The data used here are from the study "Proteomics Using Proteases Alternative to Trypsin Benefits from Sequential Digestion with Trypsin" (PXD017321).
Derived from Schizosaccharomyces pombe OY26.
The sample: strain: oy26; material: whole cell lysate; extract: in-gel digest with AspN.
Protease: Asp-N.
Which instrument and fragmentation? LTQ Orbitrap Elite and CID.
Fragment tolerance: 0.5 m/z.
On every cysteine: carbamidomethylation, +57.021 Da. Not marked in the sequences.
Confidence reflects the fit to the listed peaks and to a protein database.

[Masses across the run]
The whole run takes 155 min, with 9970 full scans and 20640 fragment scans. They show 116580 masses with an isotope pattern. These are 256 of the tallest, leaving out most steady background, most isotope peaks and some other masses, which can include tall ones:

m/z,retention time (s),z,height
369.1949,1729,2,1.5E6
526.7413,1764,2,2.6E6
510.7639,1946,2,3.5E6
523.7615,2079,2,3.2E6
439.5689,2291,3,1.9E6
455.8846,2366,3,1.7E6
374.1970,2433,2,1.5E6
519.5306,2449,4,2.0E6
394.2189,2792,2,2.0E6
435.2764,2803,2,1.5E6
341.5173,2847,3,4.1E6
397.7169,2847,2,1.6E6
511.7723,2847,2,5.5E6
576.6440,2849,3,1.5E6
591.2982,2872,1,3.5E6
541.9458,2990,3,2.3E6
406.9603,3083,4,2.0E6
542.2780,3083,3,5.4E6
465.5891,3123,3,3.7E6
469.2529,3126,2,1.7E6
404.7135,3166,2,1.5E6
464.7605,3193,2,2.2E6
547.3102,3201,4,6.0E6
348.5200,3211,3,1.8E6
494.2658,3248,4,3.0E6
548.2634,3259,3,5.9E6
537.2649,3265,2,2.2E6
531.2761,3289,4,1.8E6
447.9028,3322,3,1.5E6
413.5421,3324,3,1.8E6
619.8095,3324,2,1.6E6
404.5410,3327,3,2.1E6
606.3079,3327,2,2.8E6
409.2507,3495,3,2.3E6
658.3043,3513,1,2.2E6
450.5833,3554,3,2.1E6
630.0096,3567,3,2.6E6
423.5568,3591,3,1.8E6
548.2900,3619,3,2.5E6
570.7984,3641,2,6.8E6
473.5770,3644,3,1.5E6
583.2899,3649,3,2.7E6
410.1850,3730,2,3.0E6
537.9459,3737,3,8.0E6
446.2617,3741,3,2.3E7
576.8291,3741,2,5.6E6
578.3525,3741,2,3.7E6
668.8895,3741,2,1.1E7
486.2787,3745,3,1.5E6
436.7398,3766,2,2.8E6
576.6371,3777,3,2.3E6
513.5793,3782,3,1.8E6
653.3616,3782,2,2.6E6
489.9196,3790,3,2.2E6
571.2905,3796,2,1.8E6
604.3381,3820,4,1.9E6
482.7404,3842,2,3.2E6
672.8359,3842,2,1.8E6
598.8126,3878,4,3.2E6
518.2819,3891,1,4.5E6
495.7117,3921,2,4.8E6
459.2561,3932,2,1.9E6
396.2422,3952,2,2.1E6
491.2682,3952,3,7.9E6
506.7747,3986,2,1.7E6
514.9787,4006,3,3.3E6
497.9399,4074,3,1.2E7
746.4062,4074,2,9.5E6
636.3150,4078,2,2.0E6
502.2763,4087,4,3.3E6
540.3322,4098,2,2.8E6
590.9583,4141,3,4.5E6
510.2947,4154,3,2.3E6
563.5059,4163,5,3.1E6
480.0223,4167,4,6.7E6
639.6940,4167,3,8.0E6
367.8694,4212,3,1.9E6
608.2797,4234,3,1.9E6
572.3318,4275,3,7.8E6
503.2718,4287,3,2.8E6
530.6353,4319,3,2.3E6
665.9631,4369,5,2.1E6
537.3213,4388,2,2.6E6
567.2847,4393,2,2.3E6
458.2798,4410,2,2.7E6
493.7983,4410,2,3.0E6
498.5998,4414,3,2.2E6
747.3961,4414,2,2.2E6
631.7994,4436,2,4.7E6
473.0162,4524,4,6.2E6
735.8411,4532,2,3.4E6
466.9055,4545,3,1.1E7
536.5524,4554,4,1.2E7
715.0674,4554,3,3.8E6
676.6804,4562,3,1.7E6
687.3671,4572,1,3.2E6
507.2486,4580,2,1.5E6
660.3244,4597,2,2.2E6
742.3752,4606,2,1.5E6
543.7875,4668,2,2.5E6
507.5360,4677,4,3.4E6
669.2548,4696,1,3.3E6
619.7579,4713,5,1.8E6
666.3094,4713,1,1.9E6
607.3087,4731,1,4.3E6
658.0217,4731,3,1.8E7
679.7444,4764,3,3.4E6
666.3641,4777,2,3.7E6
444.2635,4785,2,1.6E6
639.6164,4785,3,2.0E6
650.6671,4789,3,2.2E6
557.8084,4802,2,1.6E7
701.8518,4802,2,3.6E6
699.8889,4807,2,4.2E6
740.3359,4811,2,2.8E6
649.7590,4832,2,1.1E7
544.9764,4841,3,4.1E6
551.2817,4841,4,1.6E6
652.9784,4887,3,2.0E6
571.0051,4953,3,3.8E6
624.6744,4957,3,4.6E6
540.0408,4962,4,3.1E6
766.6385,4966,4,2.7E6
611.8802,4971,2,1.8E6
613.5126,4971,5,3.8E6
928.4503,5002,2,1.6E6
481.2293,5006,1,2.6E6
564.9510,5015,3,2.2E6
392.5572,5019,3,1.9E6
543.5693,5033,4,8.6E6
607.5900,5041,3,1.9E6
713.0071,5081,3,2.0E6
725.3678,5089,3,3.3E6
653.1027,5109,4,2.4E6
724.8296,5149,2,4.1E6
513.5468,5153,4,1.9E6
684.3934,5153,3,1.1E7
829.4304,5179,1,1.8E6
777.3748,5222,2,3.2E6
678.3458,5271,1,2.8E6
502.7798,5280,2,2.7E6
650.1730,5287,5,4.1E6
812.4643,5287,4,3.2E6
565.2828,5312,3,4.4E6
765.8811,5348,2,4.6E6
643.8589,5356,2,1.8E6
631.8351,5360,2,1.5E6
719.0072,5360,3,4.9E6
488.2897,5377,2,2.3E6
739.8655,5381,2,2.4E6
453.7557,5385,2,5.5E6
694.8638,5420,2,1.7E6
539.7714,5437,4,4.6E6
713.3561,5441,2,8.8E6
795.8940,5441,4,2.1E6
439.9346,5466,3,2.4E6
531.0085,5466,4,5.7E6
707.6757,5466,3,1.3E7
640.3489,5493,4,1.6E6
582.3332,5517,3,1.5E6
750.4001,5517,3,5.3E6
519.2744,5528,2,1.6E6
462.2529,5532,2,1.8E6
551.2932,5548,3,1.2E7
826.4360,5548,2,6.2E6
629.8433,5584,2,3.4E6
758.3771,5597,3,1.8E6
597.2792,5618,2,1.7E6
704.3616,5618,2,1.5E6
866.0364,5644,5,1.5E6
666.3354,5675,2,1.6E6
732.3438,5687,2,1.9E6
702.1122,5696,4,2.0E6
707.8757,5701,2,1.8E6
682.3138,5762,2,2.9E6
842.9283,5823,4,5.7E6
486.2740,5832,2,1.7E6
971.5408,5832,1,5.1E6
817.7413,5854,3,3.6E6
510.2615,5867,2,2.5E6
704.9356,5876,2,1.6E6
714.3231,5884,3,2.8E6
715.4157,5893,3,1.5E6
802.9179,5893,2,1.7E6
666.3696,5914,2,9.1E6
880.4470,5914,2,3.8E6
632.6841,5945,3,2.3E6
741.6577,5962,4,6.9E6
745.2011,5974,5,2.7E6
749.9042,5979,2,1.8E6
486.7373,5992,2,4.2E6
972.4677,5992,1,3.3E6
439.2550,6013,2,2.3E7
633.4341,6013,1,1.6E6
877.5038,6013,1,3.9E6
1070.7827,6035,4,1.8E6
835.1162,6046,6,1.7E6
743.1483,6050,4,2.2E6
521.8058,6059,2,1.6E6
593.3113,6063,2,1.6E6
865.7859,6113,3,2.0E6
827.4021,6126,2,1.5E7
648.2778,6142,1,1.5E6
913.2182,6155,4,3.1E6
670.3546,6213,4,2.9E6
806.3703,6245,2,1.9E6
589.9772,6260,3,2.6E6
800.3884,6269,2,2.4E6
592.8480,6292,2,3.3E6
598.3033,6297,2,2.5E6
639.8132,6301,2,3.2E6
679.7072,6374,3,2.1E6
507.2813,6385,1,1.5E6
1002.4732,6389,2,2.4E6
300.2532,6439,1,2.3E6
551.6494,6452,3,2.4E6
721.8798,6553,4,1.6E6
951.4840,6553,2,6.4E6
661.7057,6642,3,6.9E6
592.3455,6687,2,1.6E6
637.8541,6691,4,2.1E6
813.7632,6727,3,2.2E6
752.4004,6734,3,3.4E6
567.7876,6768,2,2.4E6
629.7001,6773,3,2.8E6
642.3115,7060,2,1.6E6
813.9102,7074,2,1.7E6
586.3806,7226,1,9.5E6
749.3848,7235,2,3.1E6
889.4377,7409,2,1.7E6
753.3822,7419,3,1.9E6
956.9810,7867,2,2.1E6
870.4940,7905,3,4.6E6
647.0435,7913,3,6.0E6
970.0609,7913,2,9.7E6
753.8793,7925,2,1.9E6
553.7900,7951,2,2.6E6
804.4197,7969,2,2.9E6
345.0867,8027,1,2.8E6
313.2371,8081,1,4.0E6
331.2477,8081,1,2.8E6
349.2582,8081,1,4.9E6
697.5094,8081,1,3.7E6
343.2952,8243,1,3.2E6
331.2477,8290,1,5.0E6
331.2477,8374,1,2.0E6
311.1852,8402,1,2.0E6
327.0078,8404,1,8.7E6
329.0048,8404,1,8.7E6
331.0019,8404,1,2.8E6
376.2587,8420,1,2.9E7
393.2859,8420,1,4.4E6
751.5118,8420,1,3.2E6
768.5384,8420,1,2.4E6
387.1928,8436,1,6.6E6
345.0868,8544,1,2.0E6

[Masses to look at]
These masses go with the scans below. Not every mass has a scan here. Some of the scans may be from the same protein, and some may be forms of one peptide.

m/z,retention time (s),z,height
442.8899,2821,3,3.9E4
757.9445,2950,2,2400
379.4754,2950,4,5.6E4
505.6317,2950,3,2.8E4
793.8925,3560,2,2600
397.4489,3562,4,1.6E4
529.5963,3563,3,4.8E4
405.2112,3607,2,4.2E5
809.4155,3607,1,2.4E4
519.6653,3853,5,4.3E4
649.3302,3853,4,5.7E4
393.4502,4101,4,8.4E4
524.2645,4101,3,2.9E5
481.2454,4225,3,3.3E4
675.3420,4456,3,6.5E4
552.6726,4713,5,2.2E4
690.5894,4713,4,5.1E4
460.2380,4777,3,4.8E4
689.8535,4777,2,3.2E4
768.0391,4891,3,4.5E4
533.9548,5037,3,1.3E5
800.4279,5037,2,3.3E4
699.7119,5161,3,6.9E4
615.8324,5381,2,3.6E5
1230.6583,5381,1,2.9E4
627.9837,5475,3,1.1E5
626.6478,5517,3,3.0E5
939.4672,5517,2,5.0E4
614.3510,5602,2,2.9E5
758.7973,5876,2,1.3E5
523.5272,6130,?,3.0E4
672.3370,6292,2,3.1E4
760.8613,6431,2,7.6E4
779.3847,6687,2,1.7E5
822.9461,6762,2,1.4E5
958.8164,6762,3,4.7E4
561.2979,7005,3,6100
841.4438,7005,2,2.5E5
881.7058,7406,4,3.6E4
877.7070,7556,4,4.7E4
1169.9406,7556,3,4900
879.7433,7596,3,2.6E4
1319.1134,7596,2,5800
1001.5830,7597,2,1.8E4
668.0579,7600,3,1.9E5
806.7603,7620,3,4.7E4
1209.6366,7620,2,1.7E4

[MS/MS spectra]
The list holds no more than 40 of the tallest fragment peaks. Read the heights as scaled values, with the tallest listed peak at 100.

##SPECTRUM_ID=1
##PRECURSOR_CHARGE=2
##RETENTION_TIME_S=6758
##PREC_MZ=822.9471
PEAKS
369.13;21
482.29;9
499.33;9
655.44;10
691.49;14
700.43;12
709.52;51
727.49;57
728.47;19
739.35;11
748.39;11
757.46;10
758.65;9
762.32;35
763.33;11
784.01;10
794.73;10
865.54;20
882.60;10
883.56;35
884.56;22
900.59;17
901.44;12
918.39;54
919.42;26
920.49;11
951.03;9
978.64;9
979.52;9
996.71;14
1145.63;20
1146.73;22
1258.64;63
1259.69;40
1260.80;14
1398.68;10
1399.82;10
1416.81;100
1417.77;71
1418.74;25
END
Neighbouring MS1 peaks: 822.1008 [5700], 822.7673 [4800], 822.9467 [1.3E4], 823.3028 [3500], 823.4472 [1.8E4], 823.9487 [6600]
What it could be:
1) DEFEQLGVKVLGTPI	almost certain
Fragment annotation: y4-18 = 369.13, y5-18 = 482.29, y7 = 727.49, y7+i = 728.47, b14^2 = 757.46, b6 = 762.32, b6+i = 763.33, y9-18 = 865.54, y9 = 883.56, y9+i = 884.56, b8 = 918.39, b8+i = 919.42, y10-18 = 978.64, y10 = 996.71, b10 = 1145.63, b11 = 1258.64, b11+i = 1259.69, b13-18 = 1398.68, b13-17 = 1399.82, b13 = 1416.81, b13+i = 1417.77

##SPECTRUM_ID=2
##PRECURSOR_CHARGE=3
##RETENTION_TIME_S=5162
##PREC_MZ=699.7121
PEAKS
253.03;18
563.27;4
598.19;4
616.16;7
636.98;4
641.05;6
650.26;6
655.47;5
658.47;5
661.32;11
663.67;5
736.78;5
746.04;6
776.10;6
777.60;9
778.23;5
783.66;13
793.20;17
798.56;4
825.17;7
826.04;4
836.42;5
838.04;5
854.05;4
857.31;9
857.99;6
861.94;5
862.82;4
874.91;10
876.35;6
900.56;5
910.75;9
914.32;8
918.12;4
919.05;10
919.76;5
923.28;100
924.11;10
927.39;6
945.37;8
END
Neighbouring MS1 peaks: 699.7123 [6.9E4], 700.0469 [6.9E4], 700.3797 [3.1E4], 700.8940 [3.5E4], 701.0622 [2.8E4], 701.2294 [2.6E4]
What it could be:
1) DHPVVISKYIENAKEIEL	almost certain
Fragment annotation: b2 = 253.03, b6 = 661.32, y14^2 = 825.17, y15^2 = 874.91, b8 = 876.35, b16-17^2 = 910.75, b16^2 = 919.05, y16^2 = 923.28, y8-18 = 927.39, y8 = 945.37

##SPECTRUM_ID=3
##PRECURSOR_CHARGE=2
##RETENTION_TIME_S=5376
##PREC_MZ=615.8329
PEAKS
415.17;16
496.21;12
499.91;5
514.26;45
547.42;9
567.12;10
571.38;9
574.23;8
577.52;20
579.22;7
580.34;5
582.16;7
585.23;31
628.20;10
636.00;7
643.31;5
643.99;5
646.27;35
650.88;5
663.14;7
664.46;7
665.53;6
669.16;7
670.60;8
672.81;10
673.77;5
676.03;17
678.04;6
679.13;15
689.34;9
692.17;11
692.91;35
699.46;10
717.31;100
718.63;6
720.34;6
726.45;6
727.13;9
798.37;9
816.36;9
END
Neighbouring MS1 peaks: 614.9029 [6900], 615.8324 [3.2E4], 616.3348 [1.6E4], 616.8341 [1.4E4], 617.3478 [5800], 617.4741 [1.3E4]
What it could be:
1) DSIVVAPSQTLT	highly likely
Fragment annotation: b4 = 415.17, b5-18 = 496.21, b5 = 514.26, b6 = 585.23, y6 = 646.27, y7 = 717.31, y8-18 = 798.37, y8 = 816.36

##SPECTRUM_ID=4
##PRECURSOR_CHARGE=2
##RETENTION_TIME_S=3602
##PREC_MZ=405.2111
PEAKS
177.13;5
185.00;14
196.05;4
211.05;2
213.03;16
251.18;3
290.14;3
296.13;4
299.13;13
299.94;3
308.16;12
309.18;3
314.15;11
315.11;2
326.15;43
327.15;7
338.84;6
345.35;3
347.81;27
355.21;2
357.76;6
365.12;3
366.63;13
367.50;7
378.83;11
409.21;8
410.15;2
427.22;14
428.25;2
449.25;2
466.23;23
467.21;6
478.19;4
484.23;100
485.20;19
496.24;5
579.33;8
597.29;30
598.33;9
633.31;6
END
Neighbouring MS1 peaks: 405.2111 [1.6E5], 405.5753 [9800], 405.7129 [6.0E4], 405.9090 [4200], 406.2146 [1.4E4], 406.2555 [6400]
What it could be:
1) DPLGIHTG	almost certain
Fragment annotation: y2 = 177.13, a2 = 185.00, b2 = 213.03, y3-18 = 296.13, y6^2 = 299.13, b3-18 = 308.16, y3 = 314.15, b3 = 326.15, y7^2 = 347.81, a4 = 355.21, b4-18 = 365.12, y4-18 = 409.21, y4-18+i = 410.15, y4 = 427.22, y4+i = 428.25, y5-18 = 466.23, y5-18+i = 467.21, b5-18 = 478.19, y5 = 484.23, y5+i = 485.20, b5 = 496.24, y6-18 = 579.33, y6 = 597.29, y6+i = 598.33, b6 = 633.31

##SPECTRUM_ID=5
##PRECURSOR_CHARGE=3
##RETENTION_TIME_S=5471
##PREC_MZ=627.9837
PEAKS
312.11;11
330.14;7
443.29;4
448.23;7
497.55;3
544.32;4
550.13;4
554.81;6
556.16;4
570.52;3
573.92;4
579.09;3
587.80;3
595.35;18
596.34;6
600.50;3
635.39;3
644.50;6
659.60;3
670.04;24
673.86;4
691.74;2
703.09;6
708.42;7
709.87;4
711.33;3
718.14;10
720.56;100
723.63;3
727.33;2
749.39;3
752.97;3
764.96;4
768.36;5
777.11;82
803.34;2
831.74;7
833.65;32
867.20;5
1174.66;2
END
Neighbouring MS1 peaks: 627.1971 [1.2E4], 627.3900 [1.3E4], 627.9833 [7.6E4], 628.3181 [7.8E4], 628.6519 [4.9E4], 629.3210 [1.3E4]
What it could be:
1) DTIITTEDRELFARAM	almost certain
Fragment annotation: b3-18 = 312.11, b3 = 330.14, b4 = 443.29, y4 = 448.23, b5 = 544.32, b10^2 = 587.80, y5 = 595.35, y5+i = 596.34, b11^2 = 644.50, y11^2 = 670.04, y6 = 708.42, b12^2 = 718.14, y12^2 = 720.56, y13^2 = 777.11, y14^2 = 833.65, b15^2 = 867.20, b10 = 1174.66

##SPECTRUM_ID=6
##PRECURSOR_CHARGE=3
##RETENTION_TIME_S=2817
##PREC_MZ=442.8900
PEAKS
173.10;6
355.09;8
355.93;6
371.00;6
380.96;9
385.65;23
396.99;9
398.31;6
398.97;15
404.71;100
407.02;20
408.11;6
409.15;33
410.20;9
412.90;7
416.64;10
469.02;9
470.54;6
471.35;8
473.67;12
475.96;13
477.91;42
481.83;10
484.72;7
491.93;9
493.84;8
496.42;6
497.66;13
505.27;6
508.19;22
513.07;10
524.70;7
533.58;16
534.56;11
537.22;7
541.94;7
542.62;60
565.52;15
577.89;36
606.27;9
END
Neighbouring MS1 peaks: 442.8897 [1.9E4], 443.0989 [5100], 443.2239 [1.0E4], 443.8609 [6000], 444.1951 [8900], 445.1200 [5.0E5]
What it could be:
1) DGAENRFKFSR	almost certain
Fragment annotation: b2 = 173.10, b4-18 = 355.09, y10^3 = 404.71, y3 = 409.15, y3+i = 410.20, y7^2 = 477.91, b9^2 or y8-18^2 = 533.58, y4 = 537.22, y8^2 = 542.62, y9^2 = 577.89, y10^2 = 606.27

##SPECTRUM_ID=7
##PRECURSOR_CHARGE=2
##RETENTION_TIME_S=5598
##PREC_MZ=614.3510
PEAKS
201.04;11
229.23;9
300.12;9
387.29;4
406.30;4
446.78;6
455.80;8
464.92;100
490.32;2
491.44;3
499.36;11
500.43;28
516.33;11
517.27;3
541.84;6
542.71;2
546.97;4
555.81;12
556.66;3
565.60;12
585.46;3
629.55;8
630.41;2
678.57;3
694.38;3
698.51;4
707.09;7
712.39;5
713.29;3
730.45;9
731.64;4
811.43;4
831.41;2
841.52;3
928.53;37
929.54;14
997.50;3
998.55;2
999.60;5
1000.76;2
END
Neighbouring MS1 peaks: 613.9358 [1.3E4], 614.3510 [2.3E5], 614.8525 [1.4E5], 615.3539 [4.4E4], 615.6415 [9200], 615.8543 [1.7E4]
What it could be:
1) DLAPTTIERIV	almost certain
Fragment annotation: a2 = 201.04, b2 = 229.23, b3 = 300.12, y3 = 387.29, y8^2 = 464.92, y4-17 or b9^2 = 499.36, y9^2 = 500.43, y4 = 516.33, y4+i = 517.27, b10^2 = 555.81, y5 = 629.55, y5+i = 630.41, b7-18 = 694.38, b7 = 712.39, b7+i = 713.29, y6 = 730.45, y6+i = 731.64, y7 = 831.41, b8 = 841.52, y8 = 928.53, y8+i = 929.54, b9 = 997.50, b9+i = 998.55, y9 = 999.60, y9+i = 1000.76

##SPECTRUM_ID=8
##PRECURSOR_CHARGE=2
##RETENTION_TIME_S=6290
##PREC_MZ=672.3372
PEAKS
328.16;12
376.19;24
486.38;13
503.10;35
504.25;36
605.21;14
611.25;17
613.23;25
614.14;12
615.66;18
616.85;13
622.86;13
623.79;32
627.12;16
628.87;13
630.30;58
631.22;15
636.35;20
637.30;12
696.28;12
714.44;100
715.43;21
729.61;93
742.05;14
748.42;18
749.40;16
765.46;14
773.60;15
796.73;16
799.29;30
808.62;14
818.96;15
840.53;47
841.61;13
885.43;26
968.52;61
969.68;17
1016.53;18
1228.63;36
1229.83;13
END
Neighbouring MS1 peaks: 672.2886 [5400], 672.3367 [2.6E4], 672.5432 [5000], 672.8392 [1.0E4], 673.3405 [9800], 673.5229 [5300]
What it could be:
1) DVIMGNPIQPYP	almost certain
Fragment annotation: b3 = 328.16, y3 = 376.19, y4 = 504.25, b6-17 = 613.23, b6-17+i = 614.14, b6 = 630.30, b6+i = 631.22, y6 = 714.44, y6+i = 715.43, b8 = 840.53, b8+i = 841.61, y8 = 885.43, b9 = 968.52, b9+i = 969.68, y9 = 1016.53, y11 = 1228.63, y11+i = 1229.83

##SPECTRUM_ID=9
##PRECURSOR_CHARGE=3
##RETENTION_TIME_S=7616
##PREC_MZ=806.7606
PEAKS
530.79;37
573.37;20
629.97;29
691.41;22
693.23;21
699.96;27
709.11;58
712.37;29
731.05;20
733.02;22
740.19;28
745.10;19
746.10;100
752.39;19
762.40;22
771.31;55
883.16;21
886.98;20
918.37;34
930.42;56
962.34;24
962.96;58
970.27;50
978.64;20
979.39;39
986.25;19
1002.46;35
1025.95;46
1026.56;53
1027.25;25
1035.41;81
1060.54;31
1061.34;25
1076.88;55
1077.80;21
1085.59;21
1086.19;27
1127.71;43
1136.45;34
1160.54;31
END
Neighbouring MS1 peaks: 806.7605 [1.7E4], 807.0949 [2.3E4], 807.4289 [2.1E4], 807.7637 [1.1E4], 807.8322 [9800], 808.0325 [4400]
What it could be:
1) DEFEQLGVKVLGTPIDTIITTE	highly likely
Fragment annotation: b10^2 = 573.37, b11^2 = 629.97, b13-18^2 = 699.96, b13^2 = 709.11, b6 = 762.40, b8 = 918.37, b18^2 = 978.64, y9 = 1002.46, b19^2 = 1035.41, b20^2 or y10-18 = 1085.59, b21^2 = 1136.45, y11 = 1160.54

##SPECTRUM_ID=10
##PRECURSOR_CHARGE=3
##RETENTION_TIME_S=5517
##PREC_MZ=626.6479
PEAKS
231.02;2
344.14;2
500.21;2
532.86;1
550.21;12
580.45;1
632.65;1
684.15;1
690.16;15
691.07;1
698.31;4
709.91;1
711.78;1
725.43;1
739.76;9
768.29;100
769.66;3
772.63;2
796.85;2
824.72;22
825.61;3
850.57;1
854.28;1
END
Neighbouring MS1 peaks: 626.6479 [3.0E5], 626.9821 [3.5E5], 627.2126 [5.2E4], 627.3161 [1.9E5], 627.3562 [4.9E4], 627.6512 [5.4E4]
What it could be:
1) DDIGVDQPKWKELTSF	highly likely
Fragment annotation: y14^3 = 550.21, y11^2 = 690.16, y12^2 = 739.76, y13^2 = 768.29, y14^2 = 824.72

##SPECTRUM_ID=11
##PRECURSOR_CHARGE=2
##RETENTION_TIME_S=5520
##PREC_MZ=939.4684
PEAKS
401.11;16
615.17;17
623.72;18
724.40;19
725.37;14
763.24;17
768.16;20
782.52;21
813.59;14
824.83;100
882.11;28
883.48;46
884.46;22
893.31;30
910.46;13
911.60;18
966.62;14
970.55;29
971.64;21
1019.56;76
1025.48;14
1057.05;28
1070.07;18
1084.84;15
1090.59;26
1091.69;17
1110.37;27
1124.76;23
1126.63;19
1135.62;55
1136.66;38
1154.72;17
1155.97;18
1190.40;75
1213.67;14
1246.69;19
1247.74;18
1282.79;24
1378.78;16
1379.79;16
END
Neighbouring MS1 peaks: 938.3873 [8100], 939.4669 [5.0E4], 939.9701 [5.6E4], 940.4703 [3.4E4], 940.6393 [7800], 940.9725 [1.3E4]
What it could be:
1) DDIGVDQPKWKELTSF	almost certain
Fragment annotation: b4 = 401.11, b6 = 615.17, y6 = 724.40, y13^2 = 768.16, b14^2 = 813.59, y14^2 = 824.83, y15^2 = 882.11, y7 = 910.46, y9 = 1135.62, y9+i = 1136.66, b10 = 1154.72, y10-17 = 1246.69, y10-17+i = 1247.74, b11 = 1282.79, y11 = 1378.78, y11+i = 1379.79

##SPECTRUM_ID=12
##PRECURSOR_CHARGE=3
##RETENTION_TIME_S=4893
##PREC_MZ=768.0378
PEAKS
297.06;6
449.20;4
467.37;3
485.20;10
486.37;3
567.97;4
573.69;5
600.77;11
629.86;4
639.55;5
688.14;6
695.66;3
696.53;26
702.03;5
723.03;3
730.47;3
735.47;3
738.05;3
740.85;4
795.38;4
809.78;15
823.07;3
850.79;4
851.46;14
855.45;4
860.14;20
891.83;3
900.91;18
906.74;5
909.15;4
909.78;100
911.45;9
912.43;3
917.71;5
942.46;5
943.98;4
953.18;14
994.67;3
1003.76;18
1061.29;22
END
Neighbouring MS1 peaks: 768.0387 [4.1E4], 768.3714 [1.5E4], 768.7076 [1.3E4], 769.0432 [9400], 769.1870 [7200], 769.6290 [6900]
What it could be:
1) DRGVKTIMVNYNPETVSTDY	highly likely
Fragment annotation: y2 = 297.06, y4 = 485.20, y4+i = 486.37, b12^2 = 696.53, b14^2 = 809.78, b15^2 = 860.14, b16-18^2 or b16-17^2 = 900.91, b16^2 = 909.78, y8 = 911.45, y8+i = 912.43, b17^2 = 953.18, b18^2 = 1003.76, b19^2 = 1061.29

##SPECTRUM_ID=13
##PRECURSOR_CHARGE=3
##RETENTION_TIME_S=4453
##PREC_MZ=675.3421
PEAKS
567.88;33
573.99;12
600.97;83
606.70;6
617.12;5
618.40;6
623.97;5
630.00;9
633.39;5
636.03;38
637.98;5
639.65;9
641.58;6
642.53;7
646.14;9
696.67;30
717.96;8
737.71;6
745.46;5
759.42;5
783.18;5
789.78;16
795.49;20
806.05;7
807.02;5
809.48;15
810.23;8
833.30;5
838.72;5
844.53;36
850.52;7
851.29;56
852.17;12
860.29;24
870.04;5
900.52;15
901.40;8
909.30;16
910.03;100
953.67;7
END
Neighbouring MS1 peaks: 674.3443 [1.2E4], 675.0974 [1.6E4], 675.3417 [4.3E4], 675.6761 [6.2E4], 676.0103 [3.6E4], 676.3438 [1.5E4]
Compared with scan 12, this peptide measures about 278.09 Da lighter. Shared peaks include scan 12's b12^2, b14^2, b15^2 and b16^2. Shifted by that mass: scan 12's y8 to 633.39 (y6 here).
What it could be:
1) DRGVKTIMVNYNPETVST	highly likely
Fragment annotation: b15^3 = 573.99, y6 = 633.39, b17^3 = 636.03, b11^2 = 639.65, b12^2 = 696.67, b14^2 = 809.48, b15^2 = 860.29, b16-18^2 = 900.52, b16^2 = 909.30

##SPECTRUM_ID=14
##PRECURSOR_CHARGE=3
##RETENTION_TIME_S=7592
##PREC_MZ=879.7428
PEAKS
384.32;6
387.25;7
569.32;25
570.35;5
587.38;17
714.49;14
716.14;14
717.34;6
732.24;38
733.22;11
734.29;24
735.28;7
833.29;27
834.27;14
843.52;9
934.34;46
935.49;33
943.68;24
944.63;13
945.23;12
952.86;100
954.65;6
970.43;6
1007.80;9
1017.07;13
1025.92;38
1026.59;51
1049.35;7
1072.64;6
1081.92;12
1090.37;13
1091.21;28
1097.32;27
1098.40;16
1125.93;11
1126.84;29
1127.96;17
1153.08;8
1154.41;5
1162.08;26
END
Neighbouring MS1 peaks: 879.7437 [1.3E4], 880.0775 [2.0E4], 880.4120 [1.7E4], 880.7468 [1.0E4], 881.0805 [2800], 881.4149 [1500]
What it could be:
1) DTVAAEFPAFTNYLYTTYNAVEH	almost certain
Fragment annotation: b4 = 387.25, y5 = 569.32, y5+i = 570.35, b13^2 = 714.49, y6 = 732.24, y6+i = 733.22, b7 = 734.29, y7 = 833.29, y7+i = 834.27, b15-18^2 = 843.52, y8 = 934.34, y8+i = 935.49, y16^2 = 952.86, y17-18^2 = 1017.07, y17^2 = 1025.92, b10 = 1049.35, y18-17^2 or y18-18^2 = 1081.92, y18^2 = 1090.37, y9 = 1097.32, y9+i = 1098.40, y19^2 = 1125.93

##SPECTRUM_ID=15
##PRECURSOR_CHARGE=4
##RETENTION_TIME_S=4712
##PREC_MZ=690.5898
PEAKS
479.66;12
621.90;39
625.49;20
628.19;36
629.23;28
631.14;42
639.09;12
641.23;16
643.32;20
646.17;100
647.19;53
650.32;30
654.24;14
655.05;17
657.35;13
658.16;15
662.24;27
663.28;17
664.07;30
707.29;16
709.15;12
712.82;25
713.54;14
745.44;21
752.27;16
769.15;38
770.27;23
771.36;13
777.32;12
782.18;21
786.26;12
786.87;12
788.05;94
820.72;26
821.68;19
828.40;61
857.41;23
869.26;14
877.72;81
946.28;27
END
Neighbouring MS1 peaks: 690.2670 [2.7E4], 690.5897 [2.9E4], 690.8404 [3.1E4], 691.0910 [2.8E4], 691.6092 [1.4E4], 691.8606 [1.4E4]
What it could be:
1) DAVAREGKMVMHVISEHVENAGVHSG	highly likely
Fragment annotation: b17^3 = 631.14, y7 = 641.23, b13^2 = 712.82, b21^3 or b14^2 = 769.15, y15^2 = 786.87, b22^3 = 788.05, b16^2 = 877.72, b17^2 = 946.28

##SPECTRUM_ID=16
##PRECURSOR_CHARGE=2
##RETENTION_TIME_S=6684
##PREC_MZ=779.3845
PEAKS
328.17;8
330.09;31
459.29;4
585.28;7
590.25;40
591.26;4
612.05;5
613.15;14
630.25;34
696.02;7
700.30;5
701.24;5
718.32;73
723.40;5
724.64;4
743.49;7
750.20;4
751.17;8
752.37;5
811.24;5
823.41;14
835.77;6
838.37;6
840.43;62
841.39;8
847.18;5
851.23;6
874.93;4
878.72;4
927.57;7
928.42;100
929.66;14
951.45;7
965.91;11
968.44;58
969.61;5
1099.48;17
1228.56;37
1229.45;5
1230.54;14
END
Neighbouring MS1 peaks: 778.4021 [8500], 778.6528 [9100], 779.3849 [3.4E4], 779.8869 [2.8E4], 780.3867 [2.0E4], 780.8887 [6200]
Against scan 8, this peptide measures about 214.09 Da heavier. Recurring here: scan 8's b3, b6, b8 and b9. Shifted by that mass: scan 8's y3 to 590.25 (y5 here), y4 to 718.32 (y6 here), y6 to 928.42 (y8 here), y8 to 1099.48 (y10 here), y9 to 1230.54 (y11 here).
What it could be:
1) DVIMGNPIQPYPDV	highly likely
Fragment annotation: b3 = 328.17, y3 = 330.09, b4 = 459.29, y5 = 590.25, y5+i = 591.26, b6-17 = 613.15, b6 = 630.25, y6-18 = 700.30, y6-17 = 701.24, y6 = 718.32, b8-17 = 823.41, b8 = 840.43, b8+i = 841.39, y8 = 928.42, b9-17 = 951.45, b9 = 968.44, b9+i = 969.61, y10 = 1099.48, b11 = 1228.56, b11+i = 1229.45, y11 = 1230.54

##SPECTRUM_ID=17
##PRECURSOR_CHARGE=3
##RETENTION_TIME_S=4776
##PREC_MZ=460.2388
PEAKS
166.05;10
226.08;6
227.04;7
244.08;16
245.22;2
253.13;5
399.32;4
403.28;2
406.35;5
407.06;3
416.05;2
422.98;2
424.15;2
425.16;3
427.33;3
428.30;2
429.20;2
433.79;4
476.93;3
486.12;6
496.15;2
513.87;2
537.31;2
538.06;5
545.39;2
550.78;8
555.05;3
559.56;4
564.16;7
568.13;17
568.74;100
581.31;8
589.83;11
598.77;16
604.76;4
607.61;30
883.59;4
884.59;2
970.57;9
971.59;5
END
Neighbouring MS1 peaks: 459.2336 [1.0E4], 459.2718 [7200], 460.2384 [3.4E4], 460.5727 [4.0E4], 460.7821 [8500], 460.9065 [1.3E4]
What it could be:
1) DQPKWKELTSF	highly likely
Fragment annotation: y1 = 166.05, b2-18 = 226.08, b2-17 = 227.04, b2 = 244.08, y2 = 253.13, y9^2 = 568.74, b10-17^2 or b10-18^2 = 598.77, b10^2 = 607.61

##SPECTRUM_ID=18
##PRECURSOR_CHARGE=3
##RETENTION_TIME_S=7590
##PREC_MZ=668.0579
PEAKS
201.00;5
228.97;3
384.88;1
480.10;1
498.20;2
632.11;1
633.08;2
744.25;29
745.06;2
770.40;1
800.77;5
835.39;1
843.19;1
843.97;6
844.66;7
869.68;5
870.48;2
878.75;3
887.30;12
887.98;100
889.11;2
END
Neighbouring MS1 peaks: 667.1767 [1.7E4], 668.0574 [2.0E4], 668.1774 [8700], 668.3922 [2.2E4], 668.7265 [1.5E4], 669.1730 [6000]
What it could be:
1) DISSLPISLLKTAKQLGFA	highly likely
Fragment annotation: a2 = 201.00, b2 = 228.97, b5-18 = 498.20, y14^2 = 744.25, y15^2 = 800.77, y16^2 = 843.97, y17-18^2 = 878.75, y17^2 = 887.98

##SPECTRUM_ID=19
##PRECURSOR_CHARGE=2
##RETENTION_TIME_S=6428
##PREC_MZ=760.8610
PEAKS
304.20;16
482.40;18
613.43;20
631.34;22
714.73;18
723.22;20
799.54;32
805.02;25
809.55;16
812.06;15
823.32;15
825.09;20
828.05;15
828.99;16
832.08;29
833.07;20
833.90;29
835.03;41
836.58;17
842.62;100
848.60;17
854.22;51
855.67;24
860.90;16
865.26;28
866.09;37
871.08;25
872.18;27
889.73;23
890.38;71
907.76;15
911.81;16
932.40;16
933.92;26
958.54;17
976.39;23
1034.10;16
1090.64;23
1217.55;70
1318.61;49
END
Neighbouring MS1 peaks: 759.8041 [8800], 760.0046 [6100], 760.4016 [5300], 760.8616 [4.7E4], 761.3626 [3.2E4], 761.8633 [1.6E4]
What it could be:
1) DALMSIDTELQTPS	highly likely
Fragment annotation: y3 = 304.20, b6-18 = 613.43, b6 = 631.34, y8 = 890.38, b9 = 976.39, y10 = 1090.64, b11 = 1217.55, b12 = 1318.61

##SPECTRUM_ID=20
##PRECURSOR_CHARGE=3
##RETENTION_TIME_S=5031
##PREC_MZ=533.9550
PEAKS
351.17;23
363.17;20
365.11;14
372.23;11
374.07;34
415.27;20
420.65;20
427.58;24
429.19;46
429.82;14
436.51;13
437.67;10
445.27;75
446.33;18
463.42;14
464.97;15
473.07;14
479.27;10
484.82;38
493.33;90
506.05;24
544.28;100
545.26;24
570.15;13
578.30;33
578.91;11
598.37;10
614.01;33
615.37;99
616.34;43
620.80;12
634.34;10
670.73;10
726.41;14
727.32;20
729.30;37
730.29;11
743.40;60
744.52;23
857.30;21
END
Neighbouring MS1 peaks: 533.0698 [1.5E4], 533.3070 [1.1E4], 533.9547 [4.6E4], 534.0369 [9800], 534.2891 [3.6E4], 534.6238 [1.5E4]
What it could be:
1) DLHSYLQQAVAINK	almost certain
Fragment annotation: b6^2 = 365.11, y7^2 = 372.23, y3 = 374.07, b7^2 = 429.19, y8^2 = 436.51, y4 = 445.27, y4+i = 446.33, y5 = 544.28, y5+i = 545.26, b10^2 = 578.30, b11^2 = 614.01, y6 = 615.37, y6+i = 616.34, y7-17 = 726.41, b13^2 = 727.32, b6 = 729.30, b6+i = 730.29, y7 = 743.40, y7+i = 744.52, b7 = 857.30

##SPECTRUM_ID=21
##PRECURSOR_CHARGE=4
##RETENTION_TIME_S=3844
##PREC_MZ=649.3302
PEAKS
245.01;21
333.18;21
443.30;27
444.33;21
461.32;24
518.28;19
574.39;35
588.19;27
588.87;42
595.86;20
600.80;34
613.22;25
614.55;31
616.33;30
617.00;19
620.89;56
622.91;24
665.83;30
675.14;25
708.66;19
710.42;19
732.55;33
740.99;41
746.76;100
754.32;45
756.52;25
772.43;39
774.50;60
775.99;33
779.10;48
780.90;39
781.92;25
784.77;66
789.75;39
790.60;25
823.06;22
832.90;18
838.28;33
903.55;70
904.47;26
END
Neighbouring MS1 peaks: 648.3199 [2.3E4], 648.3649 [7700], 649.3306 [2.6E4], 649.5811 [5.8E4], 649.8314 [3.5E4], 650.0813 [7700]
What it could be:
1) DEINEKCAKSASASSIEEAIKVSK	almost certain
Fragment annotation: b2 = 245.01, y3 = 333.18, y4-18 = 443.30, y4 = 461.32, y5 = 574.39, b10^2 = 588.19, y11^2 = 595.86, y13-18^2 or y19^3 = 665.83, y13^2 = 675.14, y20^3 = 708.66, y14^2 = 710.42, b14^2 or y21^3 = 746.76, y15^2 = 754.32, y7-18 = 756.52, y7 = 774.50, b15^2 = 789.75, y8 = 903.55, y8+i = 904.47

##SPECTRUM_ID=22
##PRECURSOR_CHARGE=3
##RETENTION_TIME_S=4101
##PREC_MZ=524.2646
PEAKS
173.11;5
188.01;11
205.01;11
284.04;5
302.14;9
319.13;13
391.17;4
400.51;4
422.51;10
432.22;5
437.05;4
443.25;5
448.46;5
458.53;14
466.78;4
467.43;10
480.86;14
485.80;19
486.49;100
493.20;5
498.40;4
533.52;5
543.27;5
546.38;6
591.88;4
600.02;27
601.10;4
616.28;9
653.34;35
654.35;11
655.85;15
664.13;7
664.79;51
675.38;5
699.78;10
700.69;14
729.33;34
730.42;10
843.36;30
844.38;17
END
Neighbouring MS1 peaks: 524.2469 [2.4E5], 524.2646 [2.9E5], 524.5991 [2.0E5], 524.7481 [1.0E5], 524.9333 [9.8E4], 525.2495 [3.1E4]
Relative to scan 6, this peptide measures about 244.12 Da heavier. The peaks in common include that scan's b2. Moved by the same mass, divided by the ion's charge: scan 6's y3 to 653.34 (y5 here), y7^2 to 600.02 (y9^2 here), y8^2 to 664.79 (y10^2 here), y9^2 to 699.78 (y11^2 here).
What it could be:
1) DGAENRFKFSRML	almost certain
Fragment annotation: b2 = 173.11, y6^2 = 391.17, y9^3 = 400.51, b12^3 = 480.86, b9^2 = 533.52, y9^2 = 600.02, y5 = 653.34, y5+i = 654.35, y10^2 = 664.79, y11^2 = 699.78

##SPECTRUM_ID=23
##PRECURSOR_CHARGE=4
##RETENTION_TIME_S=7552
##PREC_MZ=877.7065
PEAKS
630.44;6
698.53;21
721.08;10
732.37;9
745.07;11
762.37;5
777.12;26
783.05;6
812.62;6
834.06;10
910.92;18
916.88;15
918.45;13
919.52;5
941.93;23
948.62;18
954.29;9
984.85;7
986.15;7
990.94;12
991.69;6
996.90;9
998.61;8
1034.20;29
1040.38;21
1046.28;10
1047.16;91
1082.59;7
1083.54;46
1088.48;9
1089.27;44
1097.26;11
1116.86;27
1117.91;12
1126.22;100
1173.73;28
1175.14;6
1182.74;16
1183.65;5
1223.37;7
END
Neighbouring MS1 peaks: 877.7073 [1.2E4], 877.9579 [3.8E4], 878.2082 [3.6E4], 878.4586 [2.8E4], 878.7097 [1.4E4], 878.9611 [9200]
What it could be:
1) DEFEQLGVKVLGTPIDTIITTEDRELFARAM	highly likely
Fragment annotation: b6 = 762.37, y13^2 = 777.12, b8 = 918.45, b8+i = 919.52, y16^2 = 941.93, y27^3 = 996.90, y19^2 = 1097.26

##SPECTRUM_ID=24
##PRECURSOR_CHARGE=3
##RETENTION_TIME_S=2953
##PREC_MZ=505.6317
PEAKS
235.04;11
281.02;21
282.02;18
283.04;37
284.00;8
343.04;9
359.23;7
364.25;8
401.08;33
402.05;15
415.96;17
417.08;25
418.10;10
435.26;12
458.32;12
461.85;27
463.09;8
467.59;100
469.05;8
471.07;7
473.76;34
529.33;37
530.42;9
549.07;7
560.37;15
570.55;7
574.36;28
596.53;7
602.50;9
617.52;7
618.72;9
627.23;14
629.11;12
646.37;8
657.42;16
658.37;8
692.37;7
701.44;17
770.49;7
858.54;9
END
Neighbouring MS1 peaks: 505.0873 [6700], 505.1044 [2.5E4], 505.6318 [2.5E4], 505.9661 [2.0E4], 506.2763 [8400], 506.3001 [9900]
What it could be:
1) DFVRKVIKQERP	almost certain
Fragment annotation: a2 = 235.04, b6-18^2 = 364.25, y3 = 401.08, y7^2 = 435.26, y11^3 or b11^3 = 467.59, y4 = 529.33, y4+i = 530.42, b9-18^2 = 549.07, y10^2 = 627.23, b5 = 646.37, y5 = 657.42, y5+i = 658.37, y6 = 770.49, b7 = 858.54

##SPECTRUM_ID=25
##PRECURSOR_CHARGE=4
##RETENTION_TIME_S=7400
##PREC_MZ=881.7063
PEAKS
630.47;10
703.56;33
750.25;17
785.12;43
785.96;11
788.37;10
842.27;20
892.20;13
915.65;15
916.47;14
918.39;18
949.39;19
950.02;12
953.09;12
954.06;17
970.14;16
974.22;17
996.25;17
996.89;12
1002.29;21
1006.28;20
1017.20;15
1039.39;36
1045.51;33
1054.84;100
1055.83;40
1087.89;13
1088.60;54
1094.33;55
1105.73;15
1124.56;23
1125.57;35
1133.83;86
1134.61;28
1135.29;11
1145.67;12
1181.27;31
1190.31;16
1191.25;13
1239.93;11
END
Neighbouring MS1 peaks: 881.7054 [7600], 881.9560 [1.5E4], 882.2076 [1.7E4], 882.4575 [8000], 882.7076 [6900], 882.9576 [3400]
What it could be:
1) DEFEQLGVKVLGTPIDTIITTEDRELFARAM[+15.9949]	highly likely
Fragment annotation: y18^3 = 703.56, y13^2 = 785.12, y15^2 = 892.20, b8 = 918.39, y16^2 = 949.39, y17^2 = 1006.28, y18^2 = 1054.84, y29^3 = 1094.33, y9 = 1124.56, y20^2 = 1133.83, b10 = 1145.67, y21^2 = 1190.31, y22^2 = 1239.93

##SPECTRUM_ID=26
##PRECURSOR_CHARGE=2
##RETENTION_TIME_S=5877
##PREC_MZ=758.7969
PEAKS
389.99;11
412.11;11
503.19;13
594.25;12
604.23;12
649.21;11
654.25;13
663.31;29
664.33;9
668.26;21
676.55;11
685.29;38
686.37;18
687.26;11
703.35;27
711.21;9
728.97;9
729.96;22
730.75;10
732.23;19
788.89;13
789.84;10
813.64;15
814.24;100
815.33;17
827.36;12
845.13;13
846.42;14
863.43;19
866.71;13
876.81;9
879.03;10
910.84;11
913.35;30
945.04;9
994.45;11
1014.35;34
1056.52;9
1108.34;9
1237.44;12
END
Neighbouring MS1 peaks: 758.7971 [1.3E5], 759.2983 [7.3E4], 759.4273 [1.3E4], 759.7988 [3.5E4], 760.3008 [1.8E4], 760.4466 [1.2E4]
What it could be:
1) DNCITVCNMENF	almost certain
Fragment annotation: b3 = 389.99, b4 = 503.19, b5 = 604.23, y5 = 654.25, b6-18 = 685.29, b6-18+i = 686.37, b6 = 703.35, y6 = 814.24, y6+i = 815.33, b7 = 863.43, y7 = 913.35, y8 = 1014.35, b9 = 1108.34, b10 = 1237.44

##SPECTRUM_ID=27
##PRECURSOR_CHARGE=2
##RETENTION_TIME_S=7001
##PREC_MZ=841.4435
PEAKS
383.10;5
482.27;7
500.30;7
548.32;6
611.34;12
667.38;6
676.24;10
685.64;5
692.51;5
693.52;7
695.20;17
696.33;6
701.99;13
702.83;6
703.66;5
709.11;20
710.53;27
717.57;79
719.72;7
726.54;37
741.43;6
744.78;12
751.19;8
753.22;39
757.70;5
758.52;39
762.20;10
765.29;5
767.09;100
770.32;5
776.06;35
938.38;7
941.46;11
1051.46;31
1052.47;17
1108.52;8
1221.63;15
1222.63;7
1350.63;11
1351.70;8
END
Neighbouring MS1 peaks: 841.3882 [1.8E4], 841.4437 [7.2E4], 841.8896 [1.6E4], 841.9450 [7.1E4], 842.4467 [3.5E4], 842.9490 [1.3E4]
What it could be:
1) DRLYFENIGLETVL	almost certain
Fragment annotation: b4 = 548.32, b10^2 = 611.34, a5 = 667.38, b5 = 695.20, b5+i = 696.33, b12^2 = 726.54, b13^2 = 776.06, b7 = 938.38, b8 = 1051.46, b8+i = 1052.47, b9 = 1108.52, b10 = 1221.63, b10+i = 1222.63, b11 = 1350.63, b11+i = 1351.70

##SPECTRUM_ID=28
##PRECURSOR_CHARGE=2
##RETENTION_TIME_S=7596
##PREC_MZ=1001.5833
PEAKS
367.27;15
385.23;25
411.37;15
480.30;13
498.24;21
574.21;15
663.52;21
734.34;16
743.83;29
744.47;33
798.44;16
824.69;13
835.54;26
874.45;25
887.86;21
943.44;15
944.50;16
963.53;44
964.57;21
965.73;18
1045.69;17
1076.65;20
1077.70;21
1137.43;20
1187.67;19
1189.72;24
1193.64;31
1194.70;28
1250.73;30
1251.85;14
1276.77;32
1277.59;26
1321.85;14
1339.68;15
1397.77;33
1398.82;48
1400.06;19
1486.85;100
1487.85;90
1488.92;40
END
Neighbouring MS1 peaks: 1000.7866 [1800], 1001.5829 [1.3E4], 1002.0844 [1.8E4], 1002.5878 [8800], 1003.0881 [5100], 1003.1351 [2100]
What it could be:
1) DISSLPISLLKTAKQLGFA	almost certain
Fragment annotation: b4-18 = 385.23, b5-18 = 498.24, y6 = 663.52, y7 = 734.34, b15^2 = 798.44, y8 = 835.54, y17^2 = 887.86, y9 = 963.53, y9+i = 964.57, y10 = 1076.65, y11 = 1189.72, b12-18 = 1250.73, b12-18+i = 1251.85, y12 = 1276.77, y12+i = 1277.59, b13-18 = 1321.85, b13 = 1339.68, y14 = 1486.85, y14+i = 1487.85

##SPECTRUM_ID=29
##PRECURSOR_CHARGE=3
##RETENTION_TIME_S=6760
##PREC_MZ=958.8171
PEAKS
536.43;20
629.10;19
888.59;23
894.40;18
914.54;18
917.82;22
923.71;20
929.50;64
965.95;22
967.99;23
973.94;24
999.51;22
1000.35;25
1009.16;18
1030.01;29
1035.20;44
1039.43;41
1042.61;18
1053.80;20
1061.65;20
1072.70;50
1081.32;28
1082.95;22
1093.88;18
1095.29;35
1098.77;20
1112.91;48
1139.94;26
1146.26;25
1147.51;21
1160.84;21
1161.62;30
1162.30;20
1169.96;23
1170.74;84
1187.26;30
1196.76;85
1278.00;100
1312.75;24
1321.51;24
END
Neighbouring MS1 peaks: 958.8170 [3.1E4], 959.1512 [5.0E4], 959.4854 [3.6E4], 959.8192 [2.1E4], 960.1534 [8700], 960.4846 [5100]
What it could be:
1) DTVGYPVLVRPSYVLSGAAMNTVYSQS	highly likely
Fragment annotation: b5 = 536.43, y8 = 929.50, y18^2 = 965.95, b19^2 = 973.94, y9 = 1000.35, b20-18^2 = 1030.01, b20^2 = 1039.43, y22^2 = 1169.96, b23-18^2 = 1187.26, b24^2 = 1278.00, b25^2 = 1321.51

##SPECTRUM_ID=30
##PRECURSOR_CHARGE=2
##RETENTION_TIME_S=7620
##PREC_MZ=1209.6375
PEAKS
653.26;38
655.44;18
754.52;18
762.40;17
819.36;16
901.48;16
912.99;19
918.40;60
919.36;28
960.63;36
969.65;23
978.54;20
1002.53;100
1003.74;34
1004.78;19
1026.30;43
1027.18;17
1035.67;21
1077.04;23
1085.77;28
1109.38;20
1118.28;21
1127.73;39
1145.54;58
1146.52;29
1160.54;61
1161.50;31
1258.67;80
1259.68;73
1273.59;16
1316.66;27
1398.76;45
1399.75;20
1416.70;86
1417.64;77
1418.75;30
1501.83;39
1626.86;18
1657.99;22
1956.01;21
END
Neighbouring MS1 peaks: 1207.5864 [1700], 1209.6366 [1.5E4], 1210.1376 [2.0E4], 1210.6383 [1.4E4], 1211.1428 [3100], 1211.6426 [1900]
The same neutral mass as scan 9, in a different charge state and at about the same time. The peaks in common include scan 9's b6, b8, b18^2, y9 and y11.
What it could be:
1) DEFEQLGVKVLGTPIDTIITTE	highly likely
Fragment annotation: b6 = 762.40, b7 = 819.36, b8-17 = 901.48, b17-18^2 = 912.99, b8 = 918.40, b8+i = 919.36, b18-18^2 = 969.65, b18^2 = 978.54, y9 = 1002.53, b20^2 = 1085.77, b10 = 1145.54, b10+i = 1146.52, y11 = 1160.54, y11+i = 1161.50, b11 = 1258.67, b11+i = 1259.68, y12 = 1273.59, b13-18 = 1398.76, b13-18+i = 1399.75, b13 = 1416.70, b13+i = 1417.64, b15 = 1626.86, b18 = 1956.01

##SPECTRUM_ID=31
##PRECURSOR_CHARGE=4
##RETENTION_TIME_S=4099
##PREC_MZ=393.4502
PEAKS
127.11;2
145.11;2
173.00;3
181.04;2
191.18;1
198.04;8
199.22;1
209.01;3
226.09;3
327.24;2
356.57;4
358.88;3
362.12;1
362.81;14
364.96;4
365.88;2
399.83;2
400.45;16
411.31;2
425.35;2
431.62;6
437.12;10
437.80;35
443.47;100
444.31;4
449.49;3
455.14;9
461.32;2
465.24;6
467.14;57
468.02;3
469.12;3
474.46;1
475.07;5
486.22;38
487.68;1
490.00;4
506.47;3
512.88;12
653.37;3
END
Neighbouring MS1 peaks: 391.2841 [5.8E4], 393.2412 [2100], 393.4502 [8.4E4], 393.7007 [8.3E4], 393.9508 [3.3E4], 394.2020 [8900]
Same neutral mass as scan 22, in a different charge state and at about the same time. Recurring here: scan 22's b2, y5 and y9^3.
What it could be:
1) DGAENRFKFSRML	almost certain
Fragment annotation: b2 = 173.00, b3-18 = 226.09, y5^2 = 327.24, y9^3 = 400.45, b11^3 = 437.12, y10^3 = 443.47, y11^3 = 467.14, y12^3 = 486.22, y4 = 506.47, y5 = 653.37

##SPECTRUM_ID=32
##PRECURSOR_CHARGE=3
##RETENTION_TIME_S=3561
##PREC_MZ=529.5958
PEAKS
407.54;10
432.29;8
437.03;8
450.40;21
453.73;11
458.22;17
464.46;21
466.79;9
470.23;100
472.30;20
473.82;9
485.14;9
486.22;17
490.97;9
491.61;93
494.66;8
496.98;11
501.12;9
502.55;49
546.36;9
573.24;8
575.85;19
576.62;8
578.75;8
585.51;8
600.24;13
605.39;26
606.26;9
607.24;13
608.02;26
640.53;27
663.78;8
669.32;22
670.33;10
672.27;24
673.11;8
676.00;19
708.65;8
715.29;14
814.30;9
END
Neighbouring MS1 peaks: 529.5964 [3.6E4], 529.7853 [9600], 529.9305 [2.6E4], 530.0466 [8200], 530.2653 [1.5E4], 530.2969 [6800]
Against scan 31, this peptide measures about 15.99 Da heavier. The peaks in common include that scan's b11^3. Shifted by that mass, divided by the ion's charge: that scan's y5 to 669.32, y12^3 to 491.61.
What it could be:
1) DGAENRFKFSRM[+15.9949]L	highly likely
Fragment annotation: b11^3 = 437.03, b5-17 = 470.23, y12^3 = 491.61, y9^2 = 608.02, y5 = 669.32, y5+i = 670.33, y10^2 = 672.27

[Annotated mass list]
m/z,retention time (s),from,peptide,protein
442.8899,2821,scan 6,DGAENRFKFSR,ura1
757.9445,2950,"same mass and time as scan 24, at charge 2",DFVRKVIKQERP,ura1
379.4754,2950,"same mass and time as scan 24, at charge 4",DFVRKVIKQERP,ura1
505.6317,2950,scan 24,DFVRKVIKQERP,ura1
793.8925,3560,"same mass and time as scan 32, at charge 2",DGAENRFKFSRM[+15.9949]L,ura1
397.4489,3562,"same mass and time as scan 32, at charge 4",DGAENRFKFSRM[+15.9949]L,ura1
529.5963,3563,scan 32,DGAENRFKFSRM[+15.9949]L,ura1
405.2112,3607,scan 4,DPLGIHTG,ura1 (or a close relative)
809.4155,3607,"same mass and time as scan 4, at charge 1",DPLGIHTG,ura1 (or a close relative)
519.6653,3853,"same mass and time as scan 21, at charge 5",DEINEKCAKSASASSIEEAIKVSK,ura1
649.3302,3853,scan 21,DEINEKCAKSASASSIEEAIKVSK,ura1
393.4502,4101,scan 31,DGAENRFKFSRML,ura1
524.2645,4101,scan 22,DGAENRFKFSRML,ura1
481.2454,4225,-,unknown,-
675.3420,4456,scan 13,DRGVKTIMVNYNPETVST,ura1
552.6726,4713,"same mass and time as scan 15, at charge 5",DAVAREGKMVMHVISEHVENAGVHSG,ura1
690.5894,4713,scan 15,DAVAREGKMVMHVISEHVENAGVHSG,ura1
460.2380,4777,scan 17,DQPKWKELTSF,ura1
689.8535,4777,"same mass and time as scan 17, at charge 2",DQPKWKELTSF,ura1
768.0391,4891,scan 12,DRGVKTIMVNYNPETVSTDY,ura1
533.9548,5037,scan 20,DLHSYLQQAVAINK,ura1
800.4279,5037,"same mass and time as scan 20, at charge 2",DLHSYLQQAVAINK,ura1
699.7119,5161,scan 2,DHPVVISKYIENAKEIEL,ura1
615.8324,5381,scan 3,DSIVVAPSQTLT,ura1
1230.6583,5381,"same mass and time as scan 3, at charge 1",DSIVVAPSQTLT,ura1
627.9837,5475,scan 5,DTIITTEDRELFARAM,ura1
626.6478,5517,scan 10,DDIGVDQPKWKELTSF,ura1
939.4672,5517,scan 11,DDIGVDQPKWKELTSF,ura1
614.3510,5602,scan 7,DLAPTTIERIV,ura1
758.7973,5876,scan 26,DNCITVCNMENF,ura1
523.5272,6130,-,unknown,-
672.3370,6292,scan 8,DVIMGNPIQPYP,ura1
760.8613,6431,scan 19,DALMSIDTELQTPS,ura1
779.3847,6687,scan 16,DVIMGNPIQPYPDV,ura1
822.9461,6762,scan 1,DEFEQLGVKVLGTPI,ura1
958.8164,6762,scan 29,DTVGYPVLVRPSYVLSGAAMNTVYSQS,ura1
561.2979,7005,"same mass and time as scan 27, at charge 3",DRLYFENIGLETVL,ura1
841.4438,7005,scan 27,DRLYFENIGLETVL,ura1
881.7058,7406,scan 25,DEFEQLGVKVLGTPIDTIITTEDRELFARAM[+15.9949],ura1
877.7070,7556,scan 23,DEFEQLGVKVLGTPIDTIITTEDRELFARAM,ura1
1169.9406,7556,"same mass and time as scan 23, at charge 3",DEFEQLGVKVLGTPIDTIITTEDRELFARAM,ura1
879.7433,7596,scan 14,DTVAAEFPAFTNYLYTTYNAVEH,ura1
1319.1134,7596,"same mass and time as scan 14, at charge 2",DTVAAEFPAFTNYLYTTYNAVEH,ura1
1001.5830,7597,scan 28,DISSLPISLLKTAKQLGFA,ura1
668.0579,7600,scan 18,DISSLPISLLKTAKQLGFA,ura1
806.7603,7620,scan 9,DEFEQLGVKVLGTPIDTIITTE,ura1
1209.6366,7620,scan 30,DEFEQLGVKVLGTPIDTIITTE,ura1

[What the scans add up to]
- Scans 1, 2, 3, 4, 5, 6, 7, 8, 9, 10, 11, 12, 13, 14, 15, 16, 17, 18, 19, 20, 21, 22, 23, 24, 25, 26, 27, 28, 29, 30, 31 and 32: 26 peptides of Multifunctional protein ura1 (ura1, Q09794). These scans cover residues 539-550, 571-625, 689-720, 874-887, 935-953, 985-1007, 1045-1064, 1068-1081, 1124-1152, 1160-1244, 1254-1264 and 1321-1334 of its 2244 residues. 1 of the peptides could also come from a close relative.